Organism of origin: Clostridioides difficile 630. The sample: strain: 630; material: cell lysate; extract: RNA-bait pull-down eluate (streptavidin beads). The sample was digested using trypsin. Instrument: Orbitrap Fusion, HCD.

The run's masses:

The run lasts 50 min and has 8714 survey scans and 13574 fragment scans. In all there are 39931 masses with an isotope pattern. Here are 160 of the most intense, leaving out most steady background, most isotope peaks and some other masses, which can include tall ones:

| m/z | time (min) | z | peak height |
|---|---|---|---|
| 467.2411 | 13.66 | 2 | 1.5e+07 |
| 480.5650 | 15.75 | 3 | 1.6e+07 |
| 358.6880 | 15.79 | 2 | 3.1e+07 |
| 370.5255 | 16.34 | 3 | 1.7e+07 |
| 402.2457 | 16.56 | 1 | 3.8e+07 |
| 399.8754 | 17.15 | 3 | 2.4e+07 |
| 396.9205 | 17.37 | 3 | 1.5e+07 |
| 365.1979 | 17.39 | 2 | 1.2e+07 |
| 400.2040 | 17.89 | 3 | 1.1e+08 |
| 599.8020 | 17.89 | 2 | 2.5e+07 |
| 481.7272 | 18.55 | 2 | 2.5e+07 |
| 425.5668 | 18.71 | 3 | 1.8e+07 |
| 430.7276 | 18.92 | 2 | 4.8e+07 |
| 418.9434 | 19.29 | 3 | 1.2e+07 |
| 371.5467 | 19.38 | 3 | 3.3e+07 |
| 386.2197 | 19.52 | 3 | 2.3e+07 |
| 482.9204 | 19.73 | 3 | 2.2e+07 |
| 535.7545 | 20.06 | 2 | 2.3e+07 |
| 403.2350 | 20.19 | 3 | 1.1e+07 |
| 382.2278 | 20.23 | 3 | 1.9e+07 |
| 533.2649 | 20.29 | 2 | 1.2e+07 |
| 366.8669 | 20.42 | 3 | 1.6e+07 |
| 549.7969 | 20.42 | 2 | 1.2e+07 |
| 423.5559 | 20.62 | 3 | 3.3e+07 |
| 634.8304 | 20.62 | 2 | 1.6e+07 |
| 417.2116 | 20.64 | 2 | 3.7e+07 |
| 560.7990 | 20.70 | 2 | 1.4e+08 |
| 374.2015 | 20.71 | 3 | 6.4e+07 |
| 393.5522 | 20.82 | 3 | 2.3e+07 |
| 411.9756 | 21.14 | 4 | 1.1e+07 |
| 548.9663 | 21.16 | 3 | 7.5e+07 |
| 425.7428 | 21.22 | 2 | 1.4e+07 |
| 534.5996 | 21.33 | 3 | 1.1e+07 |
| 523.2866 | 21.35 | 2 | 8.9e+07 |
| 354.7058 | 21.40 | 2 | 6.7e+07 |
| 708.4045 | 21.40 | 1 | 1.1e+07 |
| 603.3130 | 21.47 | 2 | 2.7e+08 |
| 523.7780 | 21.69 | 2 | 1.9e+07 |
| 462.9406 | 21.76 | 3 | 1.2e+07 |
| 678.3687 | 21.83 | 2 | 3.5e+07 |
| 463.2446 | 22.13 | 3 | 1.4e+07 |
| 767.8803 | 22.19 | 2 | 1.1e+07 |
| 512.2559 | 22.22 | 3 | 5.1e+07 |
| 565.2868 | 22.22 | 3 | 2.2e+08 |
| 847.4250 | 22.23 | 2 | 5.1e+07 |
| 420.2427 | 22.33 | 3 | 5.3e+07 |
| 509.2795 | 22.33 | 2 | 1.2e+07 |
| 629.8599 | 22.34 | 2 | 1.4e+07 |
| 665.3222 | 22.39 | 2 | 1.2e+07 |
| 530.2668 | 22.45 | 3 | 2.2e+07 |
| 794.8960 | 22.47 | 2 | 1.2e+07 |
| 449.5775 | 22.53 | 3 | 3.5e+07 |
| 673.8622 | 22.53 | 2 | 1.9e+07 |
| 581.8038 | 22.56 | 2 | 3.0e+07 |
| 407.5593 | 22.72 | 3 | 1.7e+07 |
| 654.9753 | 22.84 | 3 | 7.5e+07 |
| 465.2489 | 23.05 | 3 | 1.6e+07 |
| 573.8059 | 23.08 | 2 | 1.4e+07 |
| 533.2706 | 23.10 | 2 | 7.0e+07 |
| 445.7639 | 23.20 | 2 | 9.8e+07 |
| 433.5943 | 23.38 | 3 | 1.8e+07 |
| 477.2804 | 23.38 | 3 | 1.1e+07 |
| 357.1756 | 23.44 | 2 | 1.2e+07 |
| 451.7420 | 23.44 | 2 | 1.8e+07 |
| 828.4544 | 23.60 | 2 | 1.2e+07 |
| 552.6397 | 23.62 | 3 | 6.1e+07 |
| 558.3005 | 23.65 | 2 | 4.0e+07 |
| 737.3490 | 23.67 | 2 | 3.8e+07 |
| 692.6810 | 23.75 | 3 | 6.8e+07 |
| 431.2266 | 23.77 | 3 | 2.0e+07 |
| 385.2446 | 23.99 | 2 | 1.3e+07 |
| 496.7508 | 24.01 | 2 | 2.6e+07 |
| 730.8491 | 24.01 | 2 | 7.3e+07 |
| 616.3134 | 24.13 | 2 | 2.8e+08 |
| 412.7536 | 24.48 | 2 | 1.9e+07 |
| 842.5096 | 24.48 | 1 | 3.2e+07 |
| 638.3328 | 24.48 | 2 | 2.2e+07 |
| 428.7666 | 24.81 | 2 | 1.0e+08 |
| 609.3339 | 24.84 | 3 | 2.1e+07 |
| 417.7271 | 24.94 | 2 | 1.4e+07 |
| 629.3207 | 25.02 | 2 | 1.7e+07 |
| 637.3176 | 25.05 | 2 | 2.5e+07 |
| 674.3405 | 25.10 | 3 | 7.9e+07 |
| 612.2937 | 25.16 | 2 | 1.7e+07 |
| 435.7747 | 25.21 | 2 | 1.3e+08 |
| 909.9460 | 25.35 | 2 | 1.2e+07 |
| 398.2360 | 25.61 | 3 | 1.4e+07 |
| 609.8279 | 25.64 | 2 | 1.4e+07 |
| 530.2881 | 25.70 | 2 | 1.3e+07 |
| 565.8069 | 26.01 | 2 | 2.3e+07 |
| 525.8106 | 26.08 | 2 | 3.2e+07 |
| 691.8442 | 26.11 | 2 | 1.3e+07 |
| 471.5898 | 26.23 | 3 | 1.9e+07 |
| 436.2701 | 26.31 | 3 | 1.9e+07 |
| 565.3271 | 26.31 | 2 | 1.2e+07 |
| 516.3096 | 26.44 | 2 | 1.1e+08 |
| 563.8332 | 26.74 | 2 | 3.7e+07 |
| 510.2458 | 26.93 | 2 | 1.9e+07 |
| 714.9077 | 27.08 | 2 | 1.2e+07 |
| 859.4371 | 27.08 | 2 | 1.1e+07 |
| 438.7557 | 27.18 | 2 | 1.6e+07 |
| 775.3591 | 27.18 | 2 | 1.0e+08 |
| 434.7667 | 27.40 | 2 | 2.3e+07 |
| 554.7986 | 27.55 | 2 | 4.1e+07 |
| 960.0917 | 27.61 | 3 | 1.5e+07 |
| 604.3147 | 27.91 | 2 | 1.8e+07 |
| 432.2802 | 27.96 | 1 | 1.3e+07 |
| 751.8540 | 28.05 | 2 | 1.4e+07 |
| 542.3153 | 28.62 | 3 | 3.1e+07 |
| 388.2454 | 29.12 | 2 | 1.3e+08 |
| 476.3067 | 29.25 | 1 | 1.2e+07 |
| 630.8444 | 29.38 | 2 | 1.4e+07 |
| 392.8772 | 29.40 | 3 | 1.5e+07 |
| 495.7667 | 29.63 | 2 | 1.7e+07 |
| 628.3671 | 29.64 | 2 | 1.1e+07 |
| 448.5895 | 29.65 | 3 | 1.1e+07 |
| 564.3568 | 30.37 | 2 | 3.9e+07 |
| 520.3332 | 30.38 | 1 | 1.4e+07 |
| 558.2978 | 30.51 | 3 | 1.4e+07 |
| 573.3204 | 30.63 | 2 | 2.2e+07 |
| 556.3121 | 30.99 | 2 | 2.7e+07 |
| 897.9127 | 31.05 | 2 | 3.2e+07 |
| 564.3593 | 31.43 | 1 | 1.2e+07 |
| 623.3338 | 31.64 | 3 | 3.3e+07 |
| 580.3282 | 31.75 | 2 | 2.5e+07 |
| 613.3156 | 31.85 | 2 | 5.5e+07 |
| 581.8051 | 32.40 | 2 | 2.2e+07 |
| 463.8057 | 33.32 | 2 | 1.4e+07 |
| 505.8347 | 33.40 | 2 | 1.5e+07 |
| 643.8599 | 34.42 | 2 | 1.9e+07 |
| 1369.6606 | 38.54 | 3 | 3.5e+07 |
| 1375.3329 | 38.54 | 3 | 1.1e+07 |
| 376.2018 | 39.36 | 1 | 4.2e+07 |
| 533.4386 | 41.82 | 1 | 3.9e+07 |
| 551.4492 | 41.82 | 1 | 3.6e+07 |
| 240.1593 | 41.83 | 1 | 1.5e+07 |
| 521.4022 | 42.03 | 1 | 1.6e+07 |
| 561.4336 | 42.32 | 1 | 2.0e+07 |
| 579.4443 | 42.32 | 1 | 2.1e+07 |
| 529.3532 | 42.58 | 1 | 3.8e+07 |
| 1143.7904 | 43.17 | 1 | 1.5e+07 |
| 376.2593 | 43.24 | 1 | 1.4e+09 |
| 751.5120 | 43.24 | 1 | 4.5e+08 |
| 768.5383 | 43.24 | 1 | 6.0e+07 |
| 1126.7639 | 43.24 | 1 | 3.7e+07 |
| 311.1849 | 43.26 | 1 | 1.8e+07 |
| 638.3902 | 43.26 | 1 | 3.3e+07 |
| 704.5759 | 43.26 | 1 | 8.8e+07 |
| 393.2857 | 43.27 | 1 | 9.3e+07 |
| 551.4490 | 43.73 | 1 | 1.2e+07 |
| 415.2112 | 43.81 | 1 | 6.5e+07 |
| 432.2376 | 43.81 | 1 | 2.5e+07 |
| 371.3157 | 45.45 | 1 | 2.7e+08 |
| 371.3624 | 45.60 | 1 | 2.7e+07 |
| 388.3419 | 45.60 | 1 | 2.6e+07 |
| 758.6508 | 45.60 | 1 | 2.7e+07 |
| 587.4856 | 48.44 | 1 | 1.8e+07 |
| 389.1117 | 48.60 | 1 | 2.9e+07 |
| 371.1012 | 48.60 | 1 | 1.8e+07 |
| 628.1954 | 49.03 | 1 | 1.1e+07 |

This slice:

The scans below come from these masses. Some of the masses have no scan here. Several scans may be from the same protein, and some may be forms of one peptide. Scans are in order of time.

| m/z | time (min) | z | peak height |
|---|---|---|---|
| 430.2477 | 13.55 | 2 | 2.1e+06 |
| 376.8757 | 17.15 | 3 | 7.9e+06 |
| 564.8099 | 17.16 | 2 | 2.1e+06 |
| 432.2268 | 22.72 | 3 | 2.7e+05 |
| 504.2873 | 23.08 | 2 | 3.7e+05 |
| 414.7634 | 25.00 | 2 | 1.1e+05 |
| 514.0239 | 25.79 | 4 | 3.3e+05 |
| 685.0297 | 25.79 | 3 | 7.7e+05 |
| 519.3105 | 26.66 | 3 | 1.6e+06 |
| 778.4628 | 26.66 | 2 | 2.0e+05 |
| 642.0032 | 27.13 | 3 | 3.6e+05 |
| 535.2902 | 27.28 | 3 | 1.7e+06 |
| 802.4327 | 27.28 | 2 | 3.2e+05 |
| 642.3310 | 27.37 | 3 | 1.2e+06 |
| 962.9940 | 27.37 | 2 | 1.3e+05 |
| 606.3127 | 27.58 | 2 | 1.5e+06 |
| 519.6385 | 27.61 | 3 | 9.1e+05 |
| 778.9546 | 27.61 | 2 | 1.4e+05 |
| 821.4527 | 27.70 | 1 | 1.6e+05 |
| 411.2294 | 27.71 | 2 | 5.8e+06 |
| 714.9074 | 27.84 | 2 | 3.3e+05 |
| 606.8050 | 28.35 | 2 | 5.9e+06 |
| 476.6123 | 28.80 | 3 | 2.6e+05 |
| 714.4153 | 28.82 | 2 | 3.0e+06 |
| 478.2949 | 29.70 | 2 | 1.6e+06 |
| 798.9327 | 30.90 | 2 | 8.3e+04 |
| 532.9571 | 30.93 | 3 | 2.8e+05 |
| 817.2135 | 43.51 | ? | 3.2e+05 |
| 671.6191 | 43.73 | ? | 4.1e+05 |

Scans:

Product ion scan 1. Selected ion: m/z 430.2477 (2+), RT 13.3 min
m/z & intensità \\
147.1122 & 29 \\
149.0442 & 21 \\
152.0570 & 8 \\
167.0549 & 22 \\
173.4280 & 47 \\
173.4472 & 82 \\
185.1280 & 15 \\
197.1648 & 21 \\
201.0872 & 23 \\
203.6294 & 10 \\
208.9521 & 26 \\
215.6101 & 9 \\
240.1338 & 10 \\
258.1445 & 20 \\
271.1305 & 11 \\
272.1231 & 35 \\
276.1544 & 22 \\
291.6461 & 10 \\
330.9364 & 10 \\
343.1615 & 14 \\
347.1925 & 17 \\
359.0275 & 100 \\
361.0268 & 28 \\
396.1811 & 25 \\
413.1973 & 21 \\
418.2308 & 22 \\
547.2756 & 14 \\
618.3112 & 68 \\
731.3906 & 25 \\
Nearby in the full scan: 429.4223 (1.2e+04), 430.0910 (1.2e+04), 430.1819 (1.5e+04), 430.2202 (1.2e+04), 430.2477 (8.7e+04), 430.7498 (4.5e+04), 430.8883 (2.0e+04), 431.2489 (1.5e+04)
Peptide: KIAEAAEK, 0.99
From: Nitrite and sulfite reductase subunit (CD630_17960, Q187A4)
Fragment assignments:
y(1)+ 147.1122
y(2)-H2O+ 258.1445
int(AEA) 272.1231
y(2)+ 276.1544
int(AEAA) 343.1615
y(3)+ 347.1925
y(4)+ 418.2308
y(5)+ 547.2756
y(6)+ 618.3112
y(7)+ 731.3906

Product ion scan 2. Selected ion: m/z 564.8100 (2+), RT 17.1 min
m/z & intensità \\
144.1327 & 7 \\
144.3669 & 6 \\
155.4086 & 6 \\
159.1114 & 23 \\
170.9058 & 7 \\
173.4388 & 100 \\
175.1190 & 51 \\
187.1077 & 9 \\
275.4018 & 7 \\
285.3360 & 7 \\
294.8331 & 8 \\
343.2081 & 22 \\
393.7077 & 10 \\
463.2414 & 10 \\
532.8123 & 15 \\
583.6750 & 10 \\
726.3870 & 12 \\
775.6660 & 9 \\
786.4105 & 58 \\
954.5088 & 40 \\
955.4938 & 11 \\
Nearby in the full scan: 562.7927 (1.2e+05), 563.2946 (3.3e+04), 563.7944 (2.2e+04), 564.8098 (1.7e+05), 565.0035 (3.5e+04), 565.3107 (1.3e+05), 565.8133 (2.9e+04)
Peptide: SVRPGTQIDR, 0.90
From: Nitrite and sulfite reductase subunit (CD630_17960, Q187A4)
Fragment assignments:
a(2)+ 159.1114
y(1)+ 175.1190
b(2)+ 187.1077
b(3)+ 343.2081
y(7)++ 393.7077
y(8)-NH3++ 463.2414
b(7)+ 726.3870
y(7)+ 786.4105
b(9)+ 954.5088

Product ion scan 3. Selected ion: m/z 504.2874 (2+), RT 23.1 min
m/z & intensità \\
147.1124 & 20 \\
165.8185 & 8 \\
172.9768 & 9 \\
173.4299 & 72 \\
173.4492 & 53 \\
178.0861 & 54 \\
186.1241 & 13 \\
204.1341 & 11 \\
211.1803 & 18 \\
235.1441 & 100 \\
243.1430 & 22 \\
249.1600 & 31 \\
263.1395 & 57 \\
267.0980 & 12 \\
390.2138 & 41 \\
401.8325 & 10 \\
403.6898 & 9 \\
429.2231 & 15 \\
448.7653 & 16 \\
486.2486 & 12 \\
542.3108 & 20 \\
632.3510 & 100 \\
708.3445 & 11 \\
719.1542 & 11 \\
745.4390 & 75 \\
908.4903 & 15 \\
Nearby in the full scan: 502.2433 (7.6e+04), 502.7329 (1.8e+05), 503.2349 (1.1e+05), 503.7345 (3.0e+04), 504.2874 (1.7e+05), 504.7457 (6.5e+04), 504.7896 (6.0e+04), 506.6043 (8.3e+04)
Peptide: VYIGGKWGK, 0.99
From: Nitrite and sulfite reductase subunit (CD630_17960, Q187A4)
Fragment assignments:
y(1)+ 147.1124
y(2)-H2O+ 186.1241
y(2)+ 204.1341
a(2)+ 235.1441
int(GGK) 243.1430
b(2)+ 263.1395
y(3)+ 390.2138
int(GGKW) 429.2231
y(6)+ 632.3510
y(7)+ 745.4390
y(8)+ 908.4903

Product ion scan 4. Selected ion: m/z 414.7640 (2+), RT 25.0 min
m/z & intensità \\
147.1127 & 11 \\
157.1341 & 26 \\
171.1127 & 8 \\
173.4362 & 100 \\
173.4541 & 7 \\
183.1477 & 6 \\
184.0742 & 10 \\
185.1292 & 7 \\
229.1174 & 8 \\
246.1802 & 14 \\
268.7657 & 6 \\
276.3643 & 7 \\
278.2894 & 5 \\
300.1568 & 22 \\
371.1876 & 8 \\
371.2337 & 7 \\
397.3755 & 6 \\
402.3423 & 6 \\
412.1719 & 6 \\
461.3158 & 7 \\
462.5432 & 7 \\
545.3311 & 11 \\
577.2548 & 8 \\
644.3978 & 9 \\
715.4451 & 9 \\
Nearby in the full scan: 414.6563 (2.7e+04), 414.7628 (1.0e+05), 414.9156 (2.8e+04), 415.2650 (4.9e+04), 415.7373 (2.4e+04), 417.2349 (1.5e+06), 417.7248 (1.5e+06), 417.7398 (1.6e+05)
Peptide: LAVEAVVK, 0.90
From: ABC-type transport system, ribose-specific extracellular solute-binding protein (rbsB, Q18D38)
Fragment assignments:
y(1)+ 147.1127
a(2)+ 157.1341
b(2)+ 185.1292
y(2)+ 246.1802
int(AVE) 300.1568
y(5)+ 545.3311
y(6)+ 644.3978
y(7)+ 715.4451

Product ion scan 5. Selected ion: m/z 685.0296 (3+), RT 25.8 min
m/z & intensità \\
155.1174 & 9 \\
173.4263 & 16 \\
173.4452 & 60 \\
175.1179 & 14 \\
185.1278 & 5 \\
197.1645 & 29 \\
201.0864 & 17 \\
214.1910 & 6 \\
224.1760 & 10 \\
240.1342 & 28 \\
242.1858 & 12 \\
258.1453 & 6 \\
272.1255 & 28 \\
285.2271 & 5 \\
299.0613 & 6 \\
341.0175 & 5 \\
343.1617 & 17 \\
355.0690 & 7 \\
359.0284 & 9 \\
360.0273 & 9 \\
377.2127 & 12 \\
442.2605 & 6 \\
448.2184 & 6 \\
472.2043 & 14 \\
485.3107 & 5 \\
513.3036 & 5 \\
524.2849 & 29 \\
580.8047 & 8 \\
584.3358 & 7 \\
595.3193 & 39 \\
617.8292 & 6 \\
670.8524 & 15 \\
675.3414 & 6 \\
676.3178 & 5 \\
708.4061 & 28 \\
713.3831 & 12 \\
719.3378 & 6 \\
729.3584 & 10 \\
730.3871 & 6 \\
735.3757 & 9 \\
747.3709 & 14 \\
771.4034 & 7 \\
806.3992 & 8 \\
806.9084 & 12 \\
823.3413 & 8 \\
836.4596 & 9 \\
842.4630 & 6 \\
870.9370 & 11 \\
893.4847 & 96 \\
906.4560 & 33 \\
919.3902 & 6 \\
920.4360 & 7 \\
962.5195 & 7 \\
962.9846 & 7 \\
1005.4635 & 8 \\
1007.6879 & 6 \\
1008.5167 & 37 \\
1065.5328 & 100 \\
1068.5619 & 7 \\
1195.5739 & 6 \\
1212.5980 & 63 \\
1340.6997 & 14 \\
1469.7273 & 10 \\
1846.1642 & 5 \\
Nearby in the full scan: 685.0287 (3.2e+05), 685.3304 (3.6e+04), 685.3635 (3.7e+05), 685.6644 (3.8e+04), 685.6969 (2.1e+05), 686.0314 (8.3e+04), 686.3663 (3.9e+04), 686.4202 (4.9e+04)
Peptide: KIAEAAEKFGN(deam)GQLAFTTR, 0.99
From: Nitrite and sulfite reductase subunit (CD630_17960, Q187A4)
Fragment assignments:
y(1)+ 175.1179
int(IA) 185.1278
int(AE) 201.0864
a(2)+ 214.1910
b(2)-H2O+ 224.1760
int(EK-H2O) 240.1342
b(2)+ 242.1858
int(EK) 258.1453
int(AEA) 272.1255
a(3)+ 285.2271
int(AEAA) 343.1617
y(3)+ 377.2127
b(4)+ 442.2605
int(KFGN(deam)) 448.2184
a(5)+ 485.3107
b(5)+ 513.3036
y(4)+ 524.2849
b(11)++ 580.8047
b(6)+ 584.3358
y(5)+ 595.3193
y(12)++ 670.8524
y(6)+ 708.4061
b(7)+ 713.3831
y(13)++ 735.3757
y(15)++ 806.3992
y(7)+ 836.4596
y(16)++ 870.9370
y(8)+ 893.4847
y(17)++ 906.4560
y(18)++ 962.9846
y(9)+ 1008.5167
y(10)+ 1065.5328
y(11)-NH3+ 1195.5739
y(11)+ 1212.5980
y(12)+ 1340.6997
y(13)+ 1469.7273

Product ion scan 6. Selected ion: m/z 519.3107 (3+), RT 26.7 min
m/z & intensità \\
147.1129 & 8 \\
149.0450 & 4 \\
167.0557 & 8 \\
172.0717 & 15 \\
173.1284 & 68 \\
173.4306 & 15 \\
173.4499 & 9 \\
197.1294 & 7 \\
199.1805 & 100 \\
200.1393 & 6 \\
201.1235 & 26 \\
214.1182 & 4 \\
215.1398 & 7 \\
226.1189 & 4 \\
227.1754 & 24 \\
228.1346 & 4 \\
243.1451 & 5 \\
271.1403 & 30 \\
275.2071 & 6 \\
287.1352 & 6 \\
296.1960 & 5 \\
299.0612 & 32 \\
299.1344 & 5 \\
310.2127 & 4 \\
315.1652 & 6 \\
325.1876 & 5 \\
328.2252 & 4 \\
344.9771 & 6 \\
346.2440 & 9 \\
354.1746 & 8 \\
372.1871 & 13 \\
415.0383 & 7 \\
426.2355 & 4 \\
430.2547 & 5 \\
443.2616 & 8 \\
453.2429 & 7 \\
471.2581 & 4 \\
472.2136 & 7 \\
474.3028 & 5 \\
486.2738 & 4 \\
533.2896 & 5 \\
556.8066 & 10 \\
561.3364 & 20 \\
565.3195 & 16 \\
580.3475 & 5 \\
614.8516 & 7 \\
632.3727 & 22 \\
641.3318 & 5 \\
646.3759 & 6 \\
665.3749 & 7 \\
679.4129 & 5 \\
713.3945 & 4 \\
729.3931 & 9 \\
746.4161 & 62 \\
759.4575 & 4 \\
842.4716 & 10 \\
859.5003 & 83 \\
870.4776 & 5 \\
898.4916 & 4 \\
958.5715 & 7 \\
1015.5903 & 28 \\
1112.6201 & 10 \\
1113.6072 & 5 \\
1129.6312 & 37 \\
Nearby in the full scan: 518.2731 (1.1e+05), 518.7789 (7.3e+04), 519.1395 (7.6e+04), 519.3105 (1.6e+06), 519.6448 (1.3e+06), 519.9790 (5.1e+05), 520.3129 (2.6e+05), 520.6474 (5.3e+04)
Peptide: IITVNGVINASQAKK, 0.99
From: Nitrite and sulfite reductase subunit (CD630_17960, Q187A4)
Fragment assignments:
y(1)+ 147.1129
int(NG) 172.0717
int(TV-CO) 173.1284
int(IT-H2O) 197.1294
a(2)+ 199.1805
int(AK) 200.1393
int(TV) 201.1235
int(VN) 214.1182
int(IT) 215.1398
b(2)+ 227.1754
int(IN) 228.1346
int(VNG) 271.1403
y(2)+ 275.2071
int(ASQ) 287.1352
b(3)-H2O+ 310.2127
int(TVN) 315.1652
b(3)+ 328.2252
y(3)+ 346.2440
int(TVNG) 372.1871
y(8)++ 430.2547
y(4)+ 474.3028
y(11)-NH3++ 556.8066
y(5)+ 561.3364
y(11)++ 565.3195
b(6)-H2O+ 580.3475
y(12)++ 614.8516
y(6)+ 632.3727
y(13)++ 665.3749
b(7)-H2O+ 679.4129
y(7)-NH3+ 729.3931
y(7)+ 746.4161
y(8)-NH3+ 842.4716
y(8)+ 859.5003
y(9)+ 958.5715
y(10)+ 1015.5903
y(11)+ 1129.6312

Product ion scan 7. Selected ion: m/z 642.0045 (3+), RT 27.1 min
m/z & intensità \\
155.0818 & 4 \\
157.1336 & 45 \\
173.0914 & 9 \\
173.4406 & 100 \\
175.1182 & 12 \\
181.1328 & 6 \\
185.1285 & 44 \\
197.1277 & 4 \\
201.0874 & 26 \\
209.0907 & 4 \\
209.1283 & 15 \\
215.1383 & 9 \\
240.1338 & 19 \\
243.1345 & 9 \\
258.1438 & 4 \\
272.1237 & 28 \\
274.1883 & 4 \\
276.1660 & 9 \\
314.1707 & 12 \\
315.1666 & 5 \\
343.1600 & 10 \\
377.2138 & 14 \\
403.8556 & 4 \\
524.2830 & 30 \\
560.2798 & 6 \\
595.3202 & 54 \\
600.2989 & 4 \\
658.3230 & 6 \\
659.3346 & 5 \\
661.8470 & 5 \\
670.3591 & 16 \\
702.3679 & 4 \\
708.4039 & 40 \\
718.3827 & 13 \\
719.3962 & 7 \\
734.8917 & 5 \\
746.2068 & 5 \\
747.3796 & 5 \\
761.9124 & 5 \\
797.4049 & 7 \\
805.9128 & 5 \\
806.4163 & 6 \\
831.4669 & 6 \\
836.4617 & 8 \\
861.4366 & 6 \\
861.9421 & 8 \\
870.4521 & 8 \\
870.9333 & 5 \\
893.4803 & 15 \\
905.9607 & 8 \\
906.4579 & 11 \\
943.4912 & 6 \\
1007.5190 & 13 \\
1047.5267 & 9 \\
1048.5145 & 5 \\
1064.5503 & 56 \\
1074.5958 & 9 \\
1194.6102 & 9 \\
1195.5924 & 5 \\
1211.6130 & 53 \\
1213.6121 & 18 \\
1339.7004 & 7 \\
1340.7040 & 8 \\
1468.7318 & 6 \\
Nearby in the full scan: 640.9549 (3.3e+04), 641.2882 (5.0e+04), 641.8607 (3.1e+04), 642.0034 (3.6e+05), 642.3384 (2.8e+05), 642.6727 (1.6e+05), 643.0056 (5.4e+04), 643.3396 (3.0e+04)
Against scan 5, this peptide measures about 129.08 Da lighter. Shared peaks include scan 5's y(1)+, y(3)+, y(4)+, y(5)+, y(6)+, y(7)+ and y(8)+. Shifted by that mass: scan 5's y(12)+ to 1211.6130 (y(11)+ here).
Peptide: IAEAAEKFGNGQLAFTTR, 0.99
From: Nitrite and sulfite reductase subunit (CD630_17960, Q187A4)
Fragment assignments:
a(2)+ 157.1336
int(AE-CO) 173.0914
y(1)+ 175.1182
b(2)+ 185.1285
int(AE) 201.0874
int(EK-H2O) 240.1338
int(EK) 258.1438
int(AEA) 272.1237
y(2)+ 276.1660
b(3)+ 314.1707
int(AEAA) 343.1600
y(3)+ 377.2138
y(4)+ 524.2830
y(5)+ 595.3202
y(12)-NH3++ 661.8470
y(12)++ 670.3591
y(6)+ 708.4039
y(13)++ 734.8917
y(15)-NH3++ 797.4049
y(15)++ 805.9128
y(15)++ 13C 806.4163
y(7)+ 836.4617
y(16)-H2O++ 861.4366
y(16)-H2O++ 13C 861.9421
y(16)++ 870.4521
y(8)+ 893.4803
y(17)++ 905.9607
y(17)++ 13C 906.4579
y(9)+ 1007.5190
y(10)-NH3+ 1047.5267
y(10)+ 1064.5503
y(11)+ 1211.6130
y(12)+ 1339.7004
y(12)+ 13C 1340.7040
y(13)+ 1468.7318

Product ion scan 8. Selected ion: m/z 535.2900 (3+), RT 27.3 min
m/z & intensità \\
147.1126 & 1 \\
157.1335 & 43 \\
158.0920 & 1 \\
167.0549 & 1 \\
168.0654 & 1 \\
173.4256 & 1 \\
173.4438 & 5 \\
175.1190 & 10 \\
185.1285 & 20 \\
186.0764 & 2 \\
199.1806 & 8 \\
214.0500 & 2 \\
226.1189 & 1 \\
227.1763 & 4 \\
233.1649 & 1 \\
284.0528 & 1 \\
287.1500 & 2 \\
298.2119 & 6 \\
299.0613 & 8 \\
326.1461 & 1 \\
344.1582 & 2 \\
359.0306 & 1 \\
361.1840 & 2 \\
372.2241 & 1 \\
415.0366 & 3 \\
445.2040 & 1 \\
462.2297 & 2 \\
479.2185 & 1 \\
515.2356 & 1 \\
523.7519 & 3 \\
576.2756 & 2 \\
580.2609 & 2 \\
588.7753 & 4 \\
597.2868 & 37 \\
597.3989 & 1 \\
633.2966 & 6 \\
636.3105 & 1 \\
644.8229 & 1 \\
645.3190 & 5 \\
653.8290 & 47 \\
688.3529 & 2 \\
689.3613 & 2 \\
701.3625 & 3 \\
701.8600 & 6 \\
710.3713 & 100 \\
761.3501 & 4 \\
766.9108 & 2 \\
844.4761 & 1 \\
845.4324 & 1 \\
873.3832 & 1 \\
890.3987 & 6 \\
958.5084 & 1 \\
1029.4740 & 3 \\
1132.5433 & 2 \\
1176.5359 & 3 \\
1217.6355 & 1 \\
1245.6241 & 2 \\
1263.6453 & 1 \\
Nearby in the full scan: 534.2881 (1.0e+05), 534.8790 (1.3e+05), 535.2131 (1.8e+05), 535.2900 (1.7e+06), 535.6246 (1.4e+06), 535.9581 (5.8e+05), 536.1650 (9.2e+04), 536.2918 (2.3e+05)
Peptide: AILLFREQGNTGER, 0.99
From: Nitrite and sulfite reductase subunit (CD630_17960, Q187A4)
Fragment assignments:
a(2)+ 157.1335
y(1)-NH3+ 158.0920
y(1)+ 175.1190
b(2)+ 185.1285
int(IL-CO) 199.1806
int(IL) 227.1763
b(3)+ 298.2119
y(3)-NH3+ 344.1582
y(3)+ 361.1840
y(4)-NH3+ 445.2040
y(4)+ 462.2297
y(9)-NH3++ 515.2356
y(9)++ 523.7519
y(5)+ 576.2756
y(10)-NH3++ 588.7753
y(10)++ 597.2868
y(6)+ 633.2966
y(11)-H2O++ 644.8229
y(11)-NH3++ 645.3190
y(11)++ 653.8290
y(12)-H2O++ 701.3625
y(12)-NH3++ 701.8600
y(12)++ 710.3713
y(7)+ 761.3501
y(13)++ 766.9108
y(8)+ 890.3987
y(9)-NH3+ 1029.4740
y(10)-NH3+ 1176.5359

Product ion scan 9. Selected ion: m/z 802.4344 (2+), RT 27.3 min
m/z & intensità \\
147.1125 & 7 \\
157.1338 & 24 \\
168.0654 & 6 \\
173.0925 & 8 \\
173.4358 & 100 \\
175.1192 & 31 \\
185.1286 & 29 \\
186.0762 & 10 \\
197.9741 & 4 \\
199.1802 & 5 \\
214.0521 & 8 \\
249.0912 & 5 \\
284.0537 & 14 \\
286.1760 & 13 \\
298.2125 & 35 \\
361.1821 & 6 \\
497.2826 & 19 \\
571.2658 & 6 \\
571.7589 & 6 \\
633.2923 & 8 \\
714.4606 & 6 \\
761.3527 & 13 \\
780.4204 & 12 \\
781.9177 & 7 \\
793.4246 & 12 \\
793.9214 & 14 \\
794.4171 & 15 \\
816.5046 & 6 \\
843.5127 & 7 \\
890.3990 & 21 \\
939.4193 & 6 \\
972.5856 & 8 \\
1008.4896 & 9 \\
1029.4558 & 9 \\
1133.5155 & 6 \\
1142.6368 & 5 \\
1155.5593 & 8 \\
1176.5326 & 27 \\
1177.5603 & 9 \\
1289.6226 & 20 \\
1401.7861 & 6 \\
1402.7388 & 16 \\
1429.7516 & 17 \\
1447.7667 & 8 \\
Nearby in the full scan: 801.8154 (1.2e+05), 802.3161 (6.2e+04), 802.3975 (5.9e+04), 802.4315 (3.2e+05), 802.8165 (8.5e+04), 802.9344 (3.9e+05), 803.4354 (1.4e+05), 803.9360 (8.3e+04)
The same neutral mass as scan 8, in a different charge state and at about the same time. Recurring here: scan 8's b(2)+, b(3)+, y(1)+, y(3)+, y(6)+, y(7)+ and y(8)+.
Peptide: AILLFREQGNTGER, 0.99
From: Nitrite and sulfite reductase subunit (CD630_17960, Q187A4)
Fragment assignments:
a(2)+ 157.1338
y(1)+ 175.1192
b(2)+ 185.1286
b(3)+ 298.2125
y(3)+ 361.1821
y(6)+ 633.2923
b(6)+ 714.4606
y(7)+ 761.3527
p-H2O++ 793.4246
p-NH3++ 793.9214
p-NH3++ 13C 794.4171
b(7)+ 843.5127
y(8)+ 890.3990
y(9)-NH3+ 1029.4558
b(10)+ 1142.6368
y(10)-NH3+ 1176.5326
y(11)-NH3+ 1289.6226
b(13)+ 1429.7516

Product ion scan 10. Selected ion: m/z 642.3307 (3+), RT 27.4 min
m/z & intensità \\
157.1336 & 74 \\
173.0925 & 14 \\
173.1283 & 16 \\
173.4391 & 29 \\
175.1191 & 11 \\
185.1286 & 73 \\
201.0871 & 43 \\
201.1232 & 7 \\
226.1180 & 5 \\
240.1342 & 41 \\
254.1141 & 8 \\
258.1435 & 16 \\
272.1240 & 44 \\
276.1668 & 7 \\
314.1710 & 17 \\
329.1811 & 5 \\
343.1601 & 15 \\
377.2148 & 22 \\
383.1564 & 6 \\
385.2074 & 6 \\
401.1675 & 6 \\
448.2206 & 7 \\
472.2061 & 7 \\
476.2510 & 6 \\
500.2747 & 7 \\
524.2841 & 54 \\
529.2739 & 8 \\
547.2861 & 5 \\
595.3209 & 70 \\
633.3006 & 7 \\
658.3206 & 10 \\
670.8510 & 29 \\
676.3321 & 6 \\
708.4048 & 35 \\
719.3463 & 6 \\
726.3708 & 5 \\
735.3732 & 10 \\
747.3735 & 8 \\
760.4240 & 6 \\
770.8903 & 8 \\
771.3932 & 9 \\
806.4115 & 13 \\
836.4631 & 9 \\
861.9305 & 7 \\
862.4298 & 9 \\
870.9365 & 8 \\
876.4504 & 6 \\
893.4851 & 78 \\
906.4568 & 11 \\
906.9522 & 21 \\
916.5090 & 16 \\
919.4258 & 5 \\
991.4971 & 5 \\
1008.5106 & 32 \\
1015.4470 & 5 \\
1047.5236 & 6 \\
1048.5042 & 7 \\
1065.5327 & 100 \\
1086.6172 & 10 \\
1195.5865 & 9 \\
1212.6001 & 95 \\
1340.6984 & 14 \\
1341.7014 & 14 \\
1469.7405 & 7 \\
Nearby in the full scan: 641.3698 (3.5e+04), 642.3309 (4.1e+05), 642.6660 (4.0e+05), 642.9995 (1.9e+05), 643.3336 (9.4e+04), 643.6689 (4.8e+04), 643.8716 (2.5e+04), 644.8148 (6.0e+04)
Relative to scan 7, this peptide measures about 0.98 Da heavier. Shared peaks include that scan's y(1)+, y(2)+, y(3)+, y(4)+, y(5)+, y(6)+, y(7)+ and y(8)+. Shifted by that mass, divided by the ion's charge: scan 7's y(9)+ to 1008.5106, y(10)+ to 1065.5327, y(11)+ to 1212.6001, y(12)+ to 1340.6984, y(12)++ to 670.8510.
Peptide: IAEAAEKFGN(deam)GQLAFTTR, 0.99
From: Nitrite and sulfite reductase subunit (CD630_17960, Q187A4)
Fragment assignments:
a(2)+ 157.1336
int(AE-CO) 173.0925
y(1)+ 175.1191
b(2)+ 185.1286
int(AE) 201.0871
int(EK-H2O) 240.1342
int(AEA-H2O) 254.1141
int(EK) 258.1435
int(AEA) 272.1240
y(2)+ 276.1668
b(3)+ 314.1710
int(AEK) 329.1811
int(AEAA) 343.1601
y(3)+ 377.2148
b(4)+ 385.2074
int(EAAE) 401.1675
int(KFGN(deam)) 448.2206
int(AEKF) 476.2510
y(4)+ 524.2841
y(5)+ 595.3209
y(12)++ 670.8510
y(6)+ 708.4048
y(13)-H2O++ 726.3708
y(13)++ 735.3732
y(14)++ 770.8903
y(14)++ 13C 771.3932
y(15)++ 806.4115
y(7)+ 836.4631
y(16)-H2O++ 861.9305
y(16)-H2O++ 13C 862.4298
y(16)++ 870.9365
y(8)-NH3+ 876.4504
y(8)+ 893.4851
y(17)++ 906.4568
y(17)++ 13C 906.9522
y(9)+ 1008.5106
y(10)-H2O+ 1047.5236
y(10)-NH3+ 1048.5042
y(10)+ 1065.5327
y(11)+ 1212.6001
y(12)+ 1340.6984
y(12)+ 13C 1341.7014
y(13)+ 1469.7405

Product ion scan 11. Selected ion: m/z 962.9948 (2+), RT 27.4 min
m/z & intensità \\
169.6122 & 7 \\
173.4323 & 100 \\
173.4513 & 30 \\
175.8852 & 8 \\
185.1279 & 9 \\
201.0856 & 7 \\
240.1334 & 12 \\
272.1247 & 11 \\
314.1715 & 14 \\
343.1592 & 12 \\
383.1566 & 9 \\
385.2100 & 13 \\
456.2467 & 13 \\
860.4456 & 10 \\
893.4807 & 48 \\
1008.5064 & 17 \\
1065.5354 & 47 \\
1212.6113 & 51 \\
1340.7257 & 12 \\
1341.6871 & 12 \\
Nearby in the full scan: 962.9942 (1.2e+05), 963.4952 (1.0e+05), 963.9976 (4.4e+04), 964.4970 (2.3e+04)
Same neutral mass as scan 10, in a different charge state and at about the same time. The peaks in common include scan 10's b(2)+, b(3)+, b(4)+, y(8)+, y(9)+, y(10)+ and y(11)+.
Peptide: IAEAAEKFGN(deam)GQLAFTTR, 0.90
From: Nitrite and sulfite reductase subunit (CD630_17960, Q187A4)
Fragment assignments:
b(2)+ 185.1279
int(AE) 201.0856
int(AEA) 272.1247
b(3)+ 314.1715
int(AEAA) 343.1592
b(4)+ 385.2100
b(5)+ 456.2467
b(8)+ 860.4456
y(8)+ 893.4807
y(9)+ 1008.5064
y(10)+ 1065.5354
y(11)+ 1212.6113

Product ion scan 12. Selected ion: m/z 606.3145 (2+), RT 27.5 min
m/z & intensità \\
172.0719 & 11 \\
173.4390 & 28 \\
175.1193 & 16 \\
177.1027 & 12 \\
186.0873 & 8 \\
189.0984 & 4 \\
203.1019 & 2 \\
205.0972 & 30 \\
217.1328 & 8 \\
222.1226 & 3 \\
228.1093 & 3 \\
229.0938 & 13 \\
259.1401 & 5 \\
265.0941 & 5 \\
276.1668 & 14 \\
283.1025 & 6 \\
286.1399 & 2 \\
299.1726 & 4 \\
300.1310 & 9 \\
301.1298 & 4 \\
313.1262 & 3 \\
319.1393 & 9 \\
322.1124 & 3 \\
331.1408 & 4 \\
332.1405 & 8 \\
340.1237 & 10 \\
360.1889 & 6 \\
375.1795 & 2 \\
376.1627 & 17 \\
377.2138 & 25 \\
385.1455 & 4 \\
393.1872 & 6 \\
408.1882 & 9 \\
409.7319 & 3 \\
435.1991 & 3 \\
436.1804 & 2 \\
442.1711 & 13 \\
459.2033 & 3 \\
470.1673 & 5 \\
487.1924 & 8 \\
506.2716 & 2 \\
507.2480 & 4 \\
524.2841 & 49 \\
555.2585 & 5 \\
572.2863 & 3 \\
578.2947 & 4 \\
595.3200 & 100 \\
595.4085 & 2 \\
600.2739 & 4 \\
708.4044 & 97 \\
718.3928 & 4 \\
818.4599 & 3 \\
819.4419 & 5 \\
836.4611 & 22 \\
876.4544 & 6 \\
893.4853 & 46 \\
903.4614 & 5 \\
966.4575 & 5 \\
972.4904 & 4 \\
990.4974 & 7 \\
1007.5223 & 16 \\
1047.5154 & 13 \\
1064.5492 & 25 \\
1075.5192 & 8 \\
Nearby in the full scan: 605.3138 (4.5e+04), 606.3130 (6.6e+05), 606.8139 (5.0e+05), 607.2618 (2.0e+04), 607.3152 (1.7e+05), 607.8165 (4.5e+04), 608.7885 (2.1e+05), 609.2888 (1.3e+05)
Against scan 7, the neutral mass is about 712.38 Da lighter. Shared peaks include that scan's y(3)+, y(4)+, y(5)+, y(6)+, y(7)+, y(8)+, y(9)+ and y(10)+.
Peptide: FGNGQLAFTTR, 0.99
From: Nitrite and sulfite reductase subunit (CD630_17960, Q187A4)
Fragment assignments:
int(GN) 172.0719
y(1)+ 175.1193
a(2)+ 177.1027
int(GQ) 186.0873
int(TT) 203.1019
b(2)+ 205.0972
int(GNG) 229.0938
y(2)-NH3+ 259.1401
y(2)+ 276.1668
int(GQL) 299.1726
int(NGQ) 300.1310
b(3)-H2O+ 301.1298
b(3)+ 319.1393
y(3)-NH3+ 360.1889
b(4)+ 376.1627
y(3)+ 377.2138
y(7)-H2O++ 409.7319
b(5)-NH3+ 487.1924
y(4)-H2O+ 506.2716
y(4)+ 524.2841
y(5)-NH3+ 578.2947
y(5)+ 595.3200
b(6)-NH3+ 600.2739
y(6)+ 708.4044
y(7)-H2O+ 818.4599
y(7)-NH3+ 819.4419
y(7)+ 836.4611
y(8)-NH3+ 876.4544
y(8)+ 893.4853
y(9)-NH3+ 990.4974
y(9)+ 1007.5223
y(10)-NH3+ 1047.5154
y(10)+ 1064.5492

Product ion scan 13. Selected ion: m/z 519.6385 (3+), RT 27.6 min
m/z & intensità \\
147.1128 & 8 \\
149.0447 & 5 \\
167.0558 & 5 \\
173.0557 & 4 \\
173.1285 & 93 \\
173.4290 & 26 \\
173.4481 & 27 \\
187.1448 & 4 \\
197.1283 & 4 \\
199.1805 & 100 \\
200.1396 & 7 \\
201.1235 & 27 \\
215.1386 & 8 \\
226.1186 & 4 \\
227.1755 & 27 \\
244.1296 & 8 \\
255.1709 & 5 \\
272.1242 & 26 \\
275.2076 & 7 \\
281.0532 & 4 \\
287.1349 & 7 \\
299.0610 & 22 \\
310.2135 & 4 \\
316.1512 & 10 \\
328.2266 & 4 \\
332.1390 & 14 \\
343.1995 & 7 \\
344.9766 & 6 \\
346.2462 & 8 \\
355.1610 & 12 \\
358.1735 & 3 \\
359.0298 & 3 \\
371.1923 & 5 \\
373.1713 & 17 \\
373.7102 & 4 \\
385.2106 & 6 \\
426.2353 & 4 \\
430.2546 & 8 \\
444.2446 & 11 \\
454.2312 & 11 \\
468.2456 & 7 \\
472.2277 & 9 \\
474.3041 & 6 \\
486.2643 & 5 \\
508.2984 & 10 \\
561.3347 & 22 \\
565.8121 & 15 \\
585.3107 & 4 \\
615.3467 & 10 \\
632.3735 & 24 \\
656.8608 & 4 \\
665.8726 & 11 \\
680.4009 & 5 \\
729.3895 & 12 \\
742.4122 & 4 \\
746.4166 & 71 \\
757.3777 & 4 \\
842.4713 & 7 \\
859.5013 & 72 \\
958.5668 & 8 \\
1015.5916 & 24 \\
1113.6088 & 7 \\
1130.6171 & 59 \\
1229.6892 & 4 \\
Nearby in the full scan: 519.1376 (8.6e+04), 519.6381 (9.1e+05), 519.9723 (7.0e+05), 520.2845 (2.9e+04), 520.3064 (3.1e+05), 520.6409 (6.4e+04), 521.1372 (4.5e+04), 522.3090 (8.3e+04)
Against scan 6, this peptide measures about 0.98 Da heavier. The peaks in common include scan 6's y(4)+, y(5)+, y(6)+, y(7)+, y(8)+, y(8)++, y(9)+ and y(10)+. Moved by the same mass, divided by the ion's charge: scan 6's y(11)+ to 1130.6171, y(11)++ to 565.8121, y(12)++ to 615.3467, y(13)++ to 665.8726.
Peptide: IITVN(deam)GVINASQAKK, 0.99
From: Nitrite and sulfite reductase subunit (CD630_17960, Q187A4)
Fragment assignments:
y(1)+ 147.1128
int(N(deam)G) 173.0557
int(TV-CO) 173.1285
int(IT-CO) 187.1448
int(IT-H2O) 197.1283
a(2)+ 199.1805
int(AK) 200.1396
int(TV) 201.1235
int(IT) 215.1386
b(2)+ 227.1755
int(VN(deam)G) 272.1242
y(2)+ 275.2076
int(ASQ) 287.1349
b(3)-H2O+ 310.2135
int(TVN(deam)) 316.1512
b(3)+ 328.2266
y(3)+ 346.2462
int(ASQA) 358.1735
int(VN(deam)GV) 371.1923
int(TVN(deam)G) 373.1713
y(7)++ 373.7102
int(N(deam)GVI) 385.2106
y(8)++ 430.2546
y(4)+ 474.3041
y(10)++ 508.2984
y(5)+ 561.3347
y(11)++ 565.8121
y(12)++ 615.3467
y(6)+ 632.3735
y(13)-H2O++ 656.8608
y(13)++ 665.8726
b(7)-H2O+ 680.4009
y(7)-NH3+ 729.3895
y(7)+ 746.4166
y(8)-NH3+ 842.4713
y(8)+ 859.5013
y(9)+ 958.5668
y(10)+ 1015.5916
y(11)+ 1130.6171
y(12)+ 1229.6892

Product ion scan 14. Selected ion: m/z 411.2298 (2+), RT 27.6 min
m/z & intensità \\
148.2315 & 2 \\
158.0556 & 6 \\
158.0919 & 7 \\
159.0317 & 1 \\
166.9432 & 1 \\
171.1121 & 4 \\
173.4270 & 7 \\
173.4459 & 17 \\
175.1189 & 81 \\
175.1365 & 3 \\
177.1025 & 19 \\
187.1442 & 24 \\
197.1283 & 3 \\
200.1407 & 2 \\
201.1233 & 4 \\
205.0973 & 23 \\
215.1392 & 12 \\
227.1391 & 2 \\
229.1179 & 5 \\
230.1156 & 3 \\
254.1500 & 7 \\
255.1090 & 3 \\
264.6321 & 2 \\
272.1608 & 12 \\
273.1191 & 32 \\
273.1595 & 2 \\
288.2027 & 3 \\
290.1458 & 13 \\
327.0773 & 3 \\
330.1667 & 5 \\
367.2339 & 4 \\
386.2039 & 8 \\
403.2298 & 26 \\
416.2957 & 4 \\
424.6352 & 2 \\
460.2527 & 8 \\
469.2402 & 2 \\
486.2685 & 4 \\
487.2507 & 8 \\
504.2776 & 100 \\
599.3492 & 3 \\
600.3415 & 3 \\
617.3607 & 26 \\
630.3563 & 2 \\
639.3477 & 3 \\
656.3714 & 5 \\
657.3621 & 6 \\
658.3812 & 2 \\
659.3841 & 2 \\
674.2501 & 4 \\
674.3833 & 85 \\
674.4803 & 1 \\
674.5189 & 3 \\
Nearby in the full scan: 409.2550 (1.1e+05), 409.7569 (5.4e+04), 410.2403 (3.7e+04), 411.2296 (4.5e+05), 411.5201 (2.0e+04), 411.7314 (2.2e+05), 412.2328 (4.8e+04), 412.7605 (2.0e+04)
Peptide: FGITIDR, 0.99
From: Nitrite and sulfite reductase subunit (CD630_17960, Q187A4)
Fragment assignments:
y(1)-NH3+ 158.0919
int(GI) 171.1121
y(1)+ 175.1189
a(2)+ 177.1025
int(IT-CO) 187.1442
int(IT-H2O) 197.1283
int(ID-CO) 201.1233
b(2)+ 205.0973
int(IT) 215.1392
int(ID) 229.1179
int(GIT-H2O) 254.1500
int(GIT) 272.1608
y(2)-NH3+ 273.1191
y(2)+ 290.1458
int(TID) 330.1667
y(3)-NH3+ 386.2039
y(3)+ 403.2298
y(4)-H2O+ 486.2685
y(4)-NH3+ 487.2507
y(4)+ 504.2776
y(5)-H2O+ 599.3492
y(5)+ 617.3607
y(6)-H2O+ 656.3714
y(6)-NH3+ 657.3621
y(6)+ 674.3833

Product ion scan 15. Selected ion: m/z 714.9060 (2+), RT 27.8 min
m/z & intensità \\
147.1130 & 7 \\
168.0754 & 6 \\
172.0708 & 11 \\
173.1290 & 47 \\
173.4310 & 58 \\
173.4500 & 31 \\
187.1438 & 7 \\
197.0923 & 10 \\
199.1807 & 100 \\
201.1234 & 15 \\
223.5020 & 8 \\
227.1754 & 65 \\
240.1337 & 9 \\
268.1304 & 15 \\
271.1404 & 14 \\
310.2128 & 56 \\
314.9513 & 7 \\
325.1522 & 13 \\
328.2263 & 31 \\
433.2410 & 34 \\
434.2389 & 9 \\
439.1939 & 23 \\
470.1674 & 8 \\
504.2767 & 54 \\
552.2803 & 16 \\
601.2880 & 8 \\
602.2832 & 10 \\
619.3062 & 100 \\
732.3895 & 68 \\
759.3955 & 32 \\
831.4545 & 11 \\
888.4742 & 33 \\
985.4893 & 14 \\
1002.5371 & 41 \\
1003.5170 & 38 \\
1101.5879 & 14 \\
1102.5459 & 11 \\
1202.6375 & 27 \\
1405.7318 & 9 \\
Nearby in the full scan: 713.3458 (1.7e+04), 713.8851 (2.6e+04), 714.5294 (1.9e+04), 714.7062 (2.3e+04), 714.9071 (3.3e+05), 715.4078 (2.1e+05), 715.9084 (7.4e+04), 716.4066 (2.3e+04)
Compared with scan 13, this peptide measures about 128.10 Da lighter. The peaks in common include scan 13's b(2)+, b(3)+ and y(1)+. Moved by the same mass: scan 13's y(5)+ to 433.2410 (y(4)+ here), y(6)+ to 504.2767 (y(5)+ here), y(12)+ to 1101.5879 (y(11)+ here).
Peptide: IITVNGVIN(deam)ASQAK, 0.99
From: Nitrite and sulfite reductase subunit (CD630_17960, Q187A4)
Fragment assignments:
y(1)+ 147.1130
int(NG) 172.0708
a(2)+ 199.1807
y(2)-NH3+ 201.1234
b(2)+ 227.1754
int(VNG) 271.1404
b(3)-H2O+ 310.2128
b(3)+ 328.2263
y(4)+ 433.2410
y(5)+ 504.2767
y(6)-H2O+ 601.2880
y(6)-NH3+ 602.2832
y(6)+ 619.3062
y(7)+ 732.3895
y(8)+ 831.4545
y(9)+ 888.4742
y(10)-NH3+ 985.4893
y(11)+ 1101.5879
y(12)+ 1202.6375

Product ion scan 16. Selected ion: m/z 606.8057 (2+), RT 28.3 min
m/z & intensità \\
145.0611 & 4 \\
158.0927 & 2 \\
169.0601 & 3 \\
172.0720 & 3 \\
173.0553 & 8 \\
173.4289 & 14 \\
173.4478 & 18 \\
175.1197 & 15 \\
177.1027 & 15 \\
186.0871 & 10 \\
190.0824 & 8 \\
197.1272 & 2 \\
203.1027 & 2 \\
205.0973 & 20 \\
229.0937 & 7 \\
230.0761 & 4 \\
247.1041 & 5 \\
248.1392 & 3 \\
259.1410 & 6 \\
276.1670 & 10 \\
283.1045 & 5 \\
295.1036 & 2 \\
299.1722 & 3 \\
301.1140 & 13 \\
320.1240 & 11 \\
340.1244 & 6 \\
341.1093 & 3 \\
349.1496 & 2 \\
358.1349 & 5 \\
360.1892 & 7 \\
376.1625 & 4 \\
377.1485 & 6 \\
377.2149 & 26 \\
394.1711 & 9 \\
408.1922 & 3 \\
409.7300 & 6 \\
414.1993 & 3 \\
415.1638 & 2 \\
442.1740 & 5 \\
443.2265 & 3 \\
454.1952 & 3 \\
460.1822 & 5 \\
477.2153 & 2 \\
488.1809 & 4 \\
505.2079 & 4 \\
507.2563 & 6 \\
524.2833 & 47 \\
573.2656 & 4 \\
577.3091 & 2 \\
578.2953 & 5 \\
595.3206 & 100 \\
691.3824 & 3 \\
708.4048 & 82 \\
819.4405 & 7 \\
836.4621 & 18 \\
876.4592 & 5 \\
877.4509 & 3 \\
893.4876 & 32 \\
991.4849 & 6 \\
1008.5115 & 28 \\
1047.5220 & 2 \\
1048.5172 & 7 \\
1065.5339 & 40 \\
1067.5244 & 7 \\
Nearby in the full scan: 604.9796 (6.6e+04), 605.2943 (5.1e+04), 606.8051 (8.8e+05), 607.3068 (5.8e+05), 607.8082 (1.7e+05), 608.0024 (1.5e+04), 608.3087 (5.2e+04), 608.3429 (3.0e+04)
Against scan 12, this peptide measures about 0.98 Da heavier. The peaks in common include that scan's y(1)+, y(2)+, y(3)+, y(4)+, y(5)+, y(6)+, y(7)+ and y(8)+. Moved by the same mass: that scan's b(3)+ to 320.1240, b(4)+ to 377.1485, y(9)+ to 1008.5115, y(10)+ to 1065.5339.
Peptide: FGN(deam)GQLAFTTR, 0.99
From: Nitrite and sulfite reductase subunit (CD630_17960, Q187A4)
Fragment assignments:
int(GN(deam)-CO) 145.0611
y(1)-NH3+ 158.0927
int(GN(deam)) 173.0553
y(1)+ 175.1197
a(2)+ 177.1027
int(GQ) 186.0871
int(TT) 203.1027
b(2)+ 205.0973
int(GN(deam)G) 230.0761
y(2)-NH3+ 259.1410
y(2)+ 276.1670
int(GQL) 299.1722
int(N(deam)GQ) 301.1140
b(3)+ 320.1240
a(4)+ 349.1496
int(GN(deam)GQ) 358.1349
y(3)-NH3+ 360.1892
b(4)+ 377.1485
y(3)+ 377.2149
y(7)-H2O++ 409.7300
int(N(deam)GQL) 414.1993
b(5)-NH3+ 488.1809
b(5)+ 505.2079
y(4)-NH3+ 507.2563
y(4)+ 524.2833
y(5)-H2O+ 577.3091
y(5)-NH3+ 578.2953
y(5)+ 595.3206
y(6)-NH3+ 691.3824
y(6)+ 708.4048
y(7)-NH3+ 819.4405
y(7)+ 836.4621
y(8)-NH3+ 876.4592
y(8)+ 893.4876
y(9)-NH3+ 991.4849
y(9)+ 1008.5115
y(10)-H2O+ 1047.5220
y(10)+ 1065.5339

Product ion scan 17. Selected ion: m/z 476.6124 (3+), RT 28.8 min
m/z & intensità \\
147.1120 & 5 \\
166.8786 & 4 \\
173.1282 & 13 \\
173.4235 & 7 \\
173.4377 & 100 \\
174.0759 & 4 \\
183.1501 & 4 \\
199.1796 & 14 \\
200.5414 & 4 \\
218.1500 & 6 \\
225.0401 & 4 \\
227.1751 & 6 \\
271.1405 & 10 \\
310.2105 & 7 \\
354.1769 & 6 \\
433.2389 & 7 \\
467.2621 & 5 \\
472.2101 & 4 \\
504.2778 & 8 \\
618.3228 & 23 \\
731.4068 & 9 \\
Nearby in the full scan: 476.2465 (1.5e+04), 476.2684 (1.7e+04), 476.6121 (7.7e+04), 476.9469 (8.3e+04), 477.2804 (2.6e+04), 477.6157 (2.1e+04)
Against scan 15, this peptide measures about 0.98 Da lighter. The peaks in common include scan 15's b(2)+, y(1)+, y(4)+ and y(5)+. Moved by the same mass: scan 15's y(6)+ to 618.3228, y(7)+ to 731.4068.
Peptide: IITVNGVINASQAK, 0.99
From: Nitrite and sulfite reductase subunit (CD630_17960, Q187A4)
Fragment assignments:
y(1)+ 147.1120
a(2)+ 199.1796
y(2)+ 218.1500
b(2)+ 227.1751
int(VNG) 271.1405
b(3)-H2O+ 310.2105
y(4)+ 433.2389
y(5)+ 504.2778
y(6)+ 618.3228
y(7)+ 731.4068

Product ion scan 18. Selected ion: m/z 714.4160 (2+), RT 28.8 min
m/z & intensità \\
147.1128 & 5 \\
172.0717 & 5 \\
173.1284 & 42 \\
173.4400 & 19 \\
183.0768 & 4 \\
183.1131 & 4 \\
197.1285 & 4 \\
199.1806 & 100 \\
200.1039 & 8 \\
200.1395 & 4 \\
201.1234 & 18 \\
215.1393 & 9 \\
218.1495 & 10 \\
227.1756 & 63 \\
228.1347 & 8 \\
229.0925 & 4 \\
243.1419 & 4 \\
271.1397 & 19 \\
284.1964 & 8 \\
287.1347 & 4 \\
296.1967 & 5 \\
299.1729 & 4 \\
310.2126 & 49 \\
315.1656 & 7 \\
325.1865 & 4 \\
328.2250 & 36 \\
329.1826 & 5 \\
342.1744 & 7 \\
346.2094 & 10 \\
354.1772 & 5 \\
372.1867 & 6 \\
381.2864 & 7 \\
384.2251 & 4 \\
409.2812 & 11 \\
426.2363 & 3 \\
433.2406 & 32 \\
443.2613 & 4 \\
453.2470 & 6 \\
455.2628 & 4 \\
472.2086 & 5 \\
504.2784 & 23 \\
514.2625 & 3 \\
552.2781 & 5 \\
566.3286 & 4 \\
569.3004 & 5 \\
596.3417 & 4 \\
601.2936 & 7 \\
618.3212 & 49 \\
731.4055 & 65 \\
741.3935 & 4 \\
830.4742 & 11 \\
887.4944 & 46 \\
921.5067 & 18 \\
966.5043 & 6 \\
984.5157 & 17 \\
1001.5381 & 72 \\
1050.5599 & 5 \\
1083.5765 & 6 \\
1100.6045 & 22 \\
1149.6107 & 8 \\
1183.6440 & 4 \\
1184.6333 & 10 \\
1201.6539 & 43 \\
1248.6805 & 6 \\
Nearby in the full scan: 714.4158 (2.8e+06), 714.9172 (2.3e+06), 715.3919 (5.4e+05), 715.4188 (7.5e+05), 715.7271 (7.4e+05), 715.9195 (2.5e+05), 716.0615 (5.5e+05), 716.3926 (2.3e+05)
Same neutral mass as scan 17, at another charge and at about the same time. Recurring here: that scan's b(2)+, y(1)+, y(2)+, y(4)+, y(5)+, y(6)+ and y(7)+.
Peptide: IITVNGVINASQAK, 0.99
From: Nitrite and sulfite reductase subunit (CD630_17960, Q187A4)
Fragment assignments:
y(1)+ 147.1128
int(NG) 172.0717
int(IT-H2O) 197.1285
a(2)+ 199.1806
y(2)-H2O+ 200.1395
y(2)-NH3+ 201.1234
int(IT) 215.1393
y(2)+ 218.1495
b(2)+ 227.1756
int(IN) 228.1347
int(VNG) 271.1397
int(ASQ) 287.1347
int(INA) 299.1729
b(3)-H2O+ 310.2126
int(TVN) 315.1656
b(3)+ 328.2250
y(3)-NH3+ 329.1826
y(3)+ 346.2094
int(TVNG) 372.1867
int(NGVI) 384.2251
b(4)-H2O+ 409.2812
y(4)+ 433.2406
y(5)+ 504.2784
y(6)-NH3+ 601.2936
y(6)+ 618.3212
y(7)+ 731.4055
y(8)+ 830.4742
y(9)+ 887.4944
y(10)-NH3+ 984.5157
y(10)+ 1001.5381
y(11)-NH3+ 1083.5765
y(11)+ 1100.6045
y(12)-H2O+ 1183.6440
y(12)-NH3+ 1184.6333
y(12)+ 1201.6539
Likely interfering peptide: AQELINNIVVEPEVGKTYK (3+), giving b(2)+ 200.1039, y(5)+ 596.3417, y(8)+ 921.5067, y(10)+ 1149.6107, y(11)+ 1248.6805

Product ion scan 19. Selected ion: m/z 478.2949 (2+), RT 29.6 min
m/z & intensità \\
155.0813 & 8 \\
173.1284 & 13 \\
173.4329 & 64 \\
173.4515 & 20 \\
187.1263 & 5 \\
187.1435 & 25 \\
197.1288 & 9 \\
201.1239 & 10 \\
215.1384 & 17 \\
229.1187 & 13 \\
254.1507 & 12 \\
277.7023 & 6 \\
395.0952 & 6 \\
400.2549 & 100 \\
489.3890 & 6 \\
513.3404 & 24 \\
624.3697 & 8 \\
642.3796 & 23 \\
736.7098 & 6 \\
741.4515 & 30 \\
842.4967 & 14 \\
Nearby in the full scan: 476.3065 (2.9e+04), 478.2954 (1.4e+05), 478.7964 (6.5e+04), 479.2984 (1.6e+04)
Peptide: LTVELPGVK, 0.99
From: Nitrite and sulfite reductase subunit (CD630_17960, Q187A4)
Fragment assignments:
int(PG) 155.0813
int(TV-CO) 173.1284
a(2)+ 187.1435
b(2)-H2O+ 197.1288
int(TV) 201.1239
b(2)+ 215.1384
int(VE) 229.1187
int(PGV) 254.1507
y(4)+ 400.2549
y(5)+ 513.3404
y(6)-H2O+ 624.3697
y(6)+ 642.3796
y(7)+ 741.4515
y(8)+ 842.4967

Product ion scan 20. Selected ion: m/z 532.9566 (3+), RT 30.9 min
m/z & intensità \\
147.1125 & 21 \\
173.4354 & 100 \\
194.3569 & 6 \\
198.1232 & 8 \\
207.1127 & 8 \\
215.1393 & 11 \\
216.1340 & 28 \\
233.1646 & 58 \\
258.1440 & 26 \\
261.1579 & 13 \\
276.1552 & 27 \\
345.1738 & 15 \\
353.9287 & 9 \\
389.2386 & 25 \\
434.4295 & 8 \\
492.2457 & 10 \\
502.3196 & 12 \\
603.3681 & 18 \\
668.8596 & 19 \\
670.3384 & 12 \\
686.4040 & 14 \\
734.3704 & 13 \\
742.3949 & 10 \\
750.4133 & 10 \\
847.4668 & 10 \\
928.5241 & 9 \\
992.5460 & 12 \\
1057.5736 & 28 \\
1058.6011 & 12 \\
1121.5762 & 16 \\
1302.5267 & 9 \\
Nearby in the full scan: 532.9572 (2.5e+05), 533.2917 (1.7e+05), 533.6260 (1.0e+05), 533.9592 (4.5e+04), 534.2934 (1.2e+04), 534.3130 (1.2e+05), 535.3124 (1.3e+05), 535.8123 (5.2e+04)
Peptide: LFSKEELM(ox)TLIEK, 0.99
From: Nitrite and sulfite reductase subunit (CD630_17960, Q187A4)
Fragment assignments:
y(1)+ 147.1125
int(SK-H2O) 198.1232
int(TL) 215.1393
int(SK) 216.1340
a(2)+ 233.1646
y(2)-H2O+ 258.1440
b(2)+ 261.1579
y(2)+ 276.1552
int(SKE) 345.1738
y(3)+ 389.2386
int(FSKE) 492.2457
y(4)+ 502.3196
y(5)+ 603.3681
y(11)++ 668.8596
y(6)-CH4SO+ 686.4040
b(6)+ 734.3704
y(12)++ 742.3949
y(6)+ 750.4133
b(7)+ 847.4668
y(8)+ 992.5460
y(9)-CH4SO+ 1057.5736
y(9)+ 1121.5762

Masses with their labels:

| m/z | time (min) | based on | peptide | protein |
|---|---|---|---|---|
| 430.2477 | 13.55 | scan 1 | KIAEAAEK | Nitrite and sulfite reductase subunit (Q187A4) |
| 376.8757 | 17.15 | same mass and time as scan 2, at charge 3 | SVRPGTQIDR | Nitrite and sulfite reductase subunit (Q187A4) |
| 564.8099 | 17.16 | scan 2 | SVRPGTQIDR | Nitrite and sulfite reductase subunit (Q187A4) |
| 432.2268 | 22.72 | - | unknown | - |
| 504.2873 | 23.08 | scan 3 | VYIGGKWGK | Nitrite and sulfite reductase subunit (Q187A4) |
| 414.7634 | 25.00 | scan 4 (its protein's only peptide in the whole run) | LAVEAVVK | rbsB (rests on one peptide) |
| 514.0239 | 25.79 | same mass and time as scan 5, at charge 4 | KIAEAAEKFGN(deam)GQLAFTTR | Nitrite and sulfite reductase subunit (Q187A4) |
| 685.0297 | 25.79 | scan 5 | KIAEAAEKFGN(deam)GQLAFTTR | Nitrite and sulfite reductase subunit (Q187A4) |
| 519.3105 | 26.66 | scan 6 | IITVNGVINASQAKK | Nitrite and sulfite reductase subunit (Q187A4) |
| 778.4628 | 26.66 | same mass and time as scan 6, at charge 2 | IITVNGVINASQAKK | Nitrite and sulfite reductase subunit (Q187A4) |
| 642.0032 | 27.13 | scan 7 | IAEAAEKFGNGQLAFTTR | Nitrite and sulfite reductase subunit (Q187A4) |
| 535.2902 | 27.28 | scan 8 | AILLFREQGNTGER | Nitrite and sulfite reductase subunit (Q187A4) |
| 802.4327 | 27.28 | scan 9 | AILLFREQGNTGER | Nitrite and sulfite reductase subunit (Q187A4) |
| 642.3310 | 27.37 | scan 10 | IAEAAEKFGN(deam)GQLAFTTR | Nitrite and sulfite reductase subunit (Q187A4) |
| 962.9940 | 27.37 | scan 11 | IAEAAEKFGN(deam)GQLAFTTR | Nitrite and sulfite reductase subunit (Q187A4) |
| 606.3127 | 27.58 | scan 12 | FGNGQLAFTTR | Nitrite and sulfite reductase subunit (Q187A4) |
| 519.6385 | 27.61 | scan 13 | IITVN(deam)GVINASQAKK | Nitrite and sulfite reductase subunit (Q187A4) |
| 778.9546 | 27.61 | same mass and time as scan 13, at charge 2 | IITVN(deam)GVINASQAKK | Nitrite and sulfite reductase subunit (Q187A4) |
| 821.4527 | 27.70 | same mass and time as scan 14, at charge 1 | FGITIDR | Nitrite and sulfite reductase subunit (Q187A4) |
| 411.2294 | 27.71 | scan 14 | FGITIDR | Nitrite and sulfite reductase subunit (Q187A4) |
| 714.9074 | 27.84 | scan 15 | IITVNGVIN(deam)ASQAK | Nitrite and sulfite reductase subunit (Q187A4) |
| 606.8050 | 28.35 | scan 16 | FGN(deam)GQLAFTTR | Nitrite and sulfite reductase subunit (Q187A4) |
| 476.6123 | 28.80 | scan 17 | IITVNGVINASQAK | Nitrite and sulfite reductase subunit (Q187A4) |
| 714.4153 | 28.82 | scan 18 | IITVNGVINASQAK | Nitrite and sulfite reductase subunit (Q187A4) |
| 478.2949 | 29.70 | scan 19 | LTVELPGVK | Nitrite and sulfite reductase subunit (Q187A4) |
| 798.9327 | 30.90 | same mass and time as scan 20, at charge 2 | LFSKEELM(ox)TLIEK | Nitrite and sulfite reductase subunit (Q187A4) |
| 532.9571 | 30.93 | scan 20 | LFSKEELM(ox)TLIEK | Nitrite and sulfite reductase subunit (Q187A4) |
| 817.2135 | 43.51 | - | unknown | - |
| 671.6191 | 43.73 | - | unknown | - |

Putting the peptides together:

- Scans 1, 2, 3, 5, 6, 7, 8, 9, 10, 11, 12, 13, 14, 15, 16, 17, 18, 19 and 20: 12 peptides of Nitrite and sulfite reductase subunit (CD630_17960, Q187A4). These scans cover residues 30-71 and 228-280 of its 315 residues.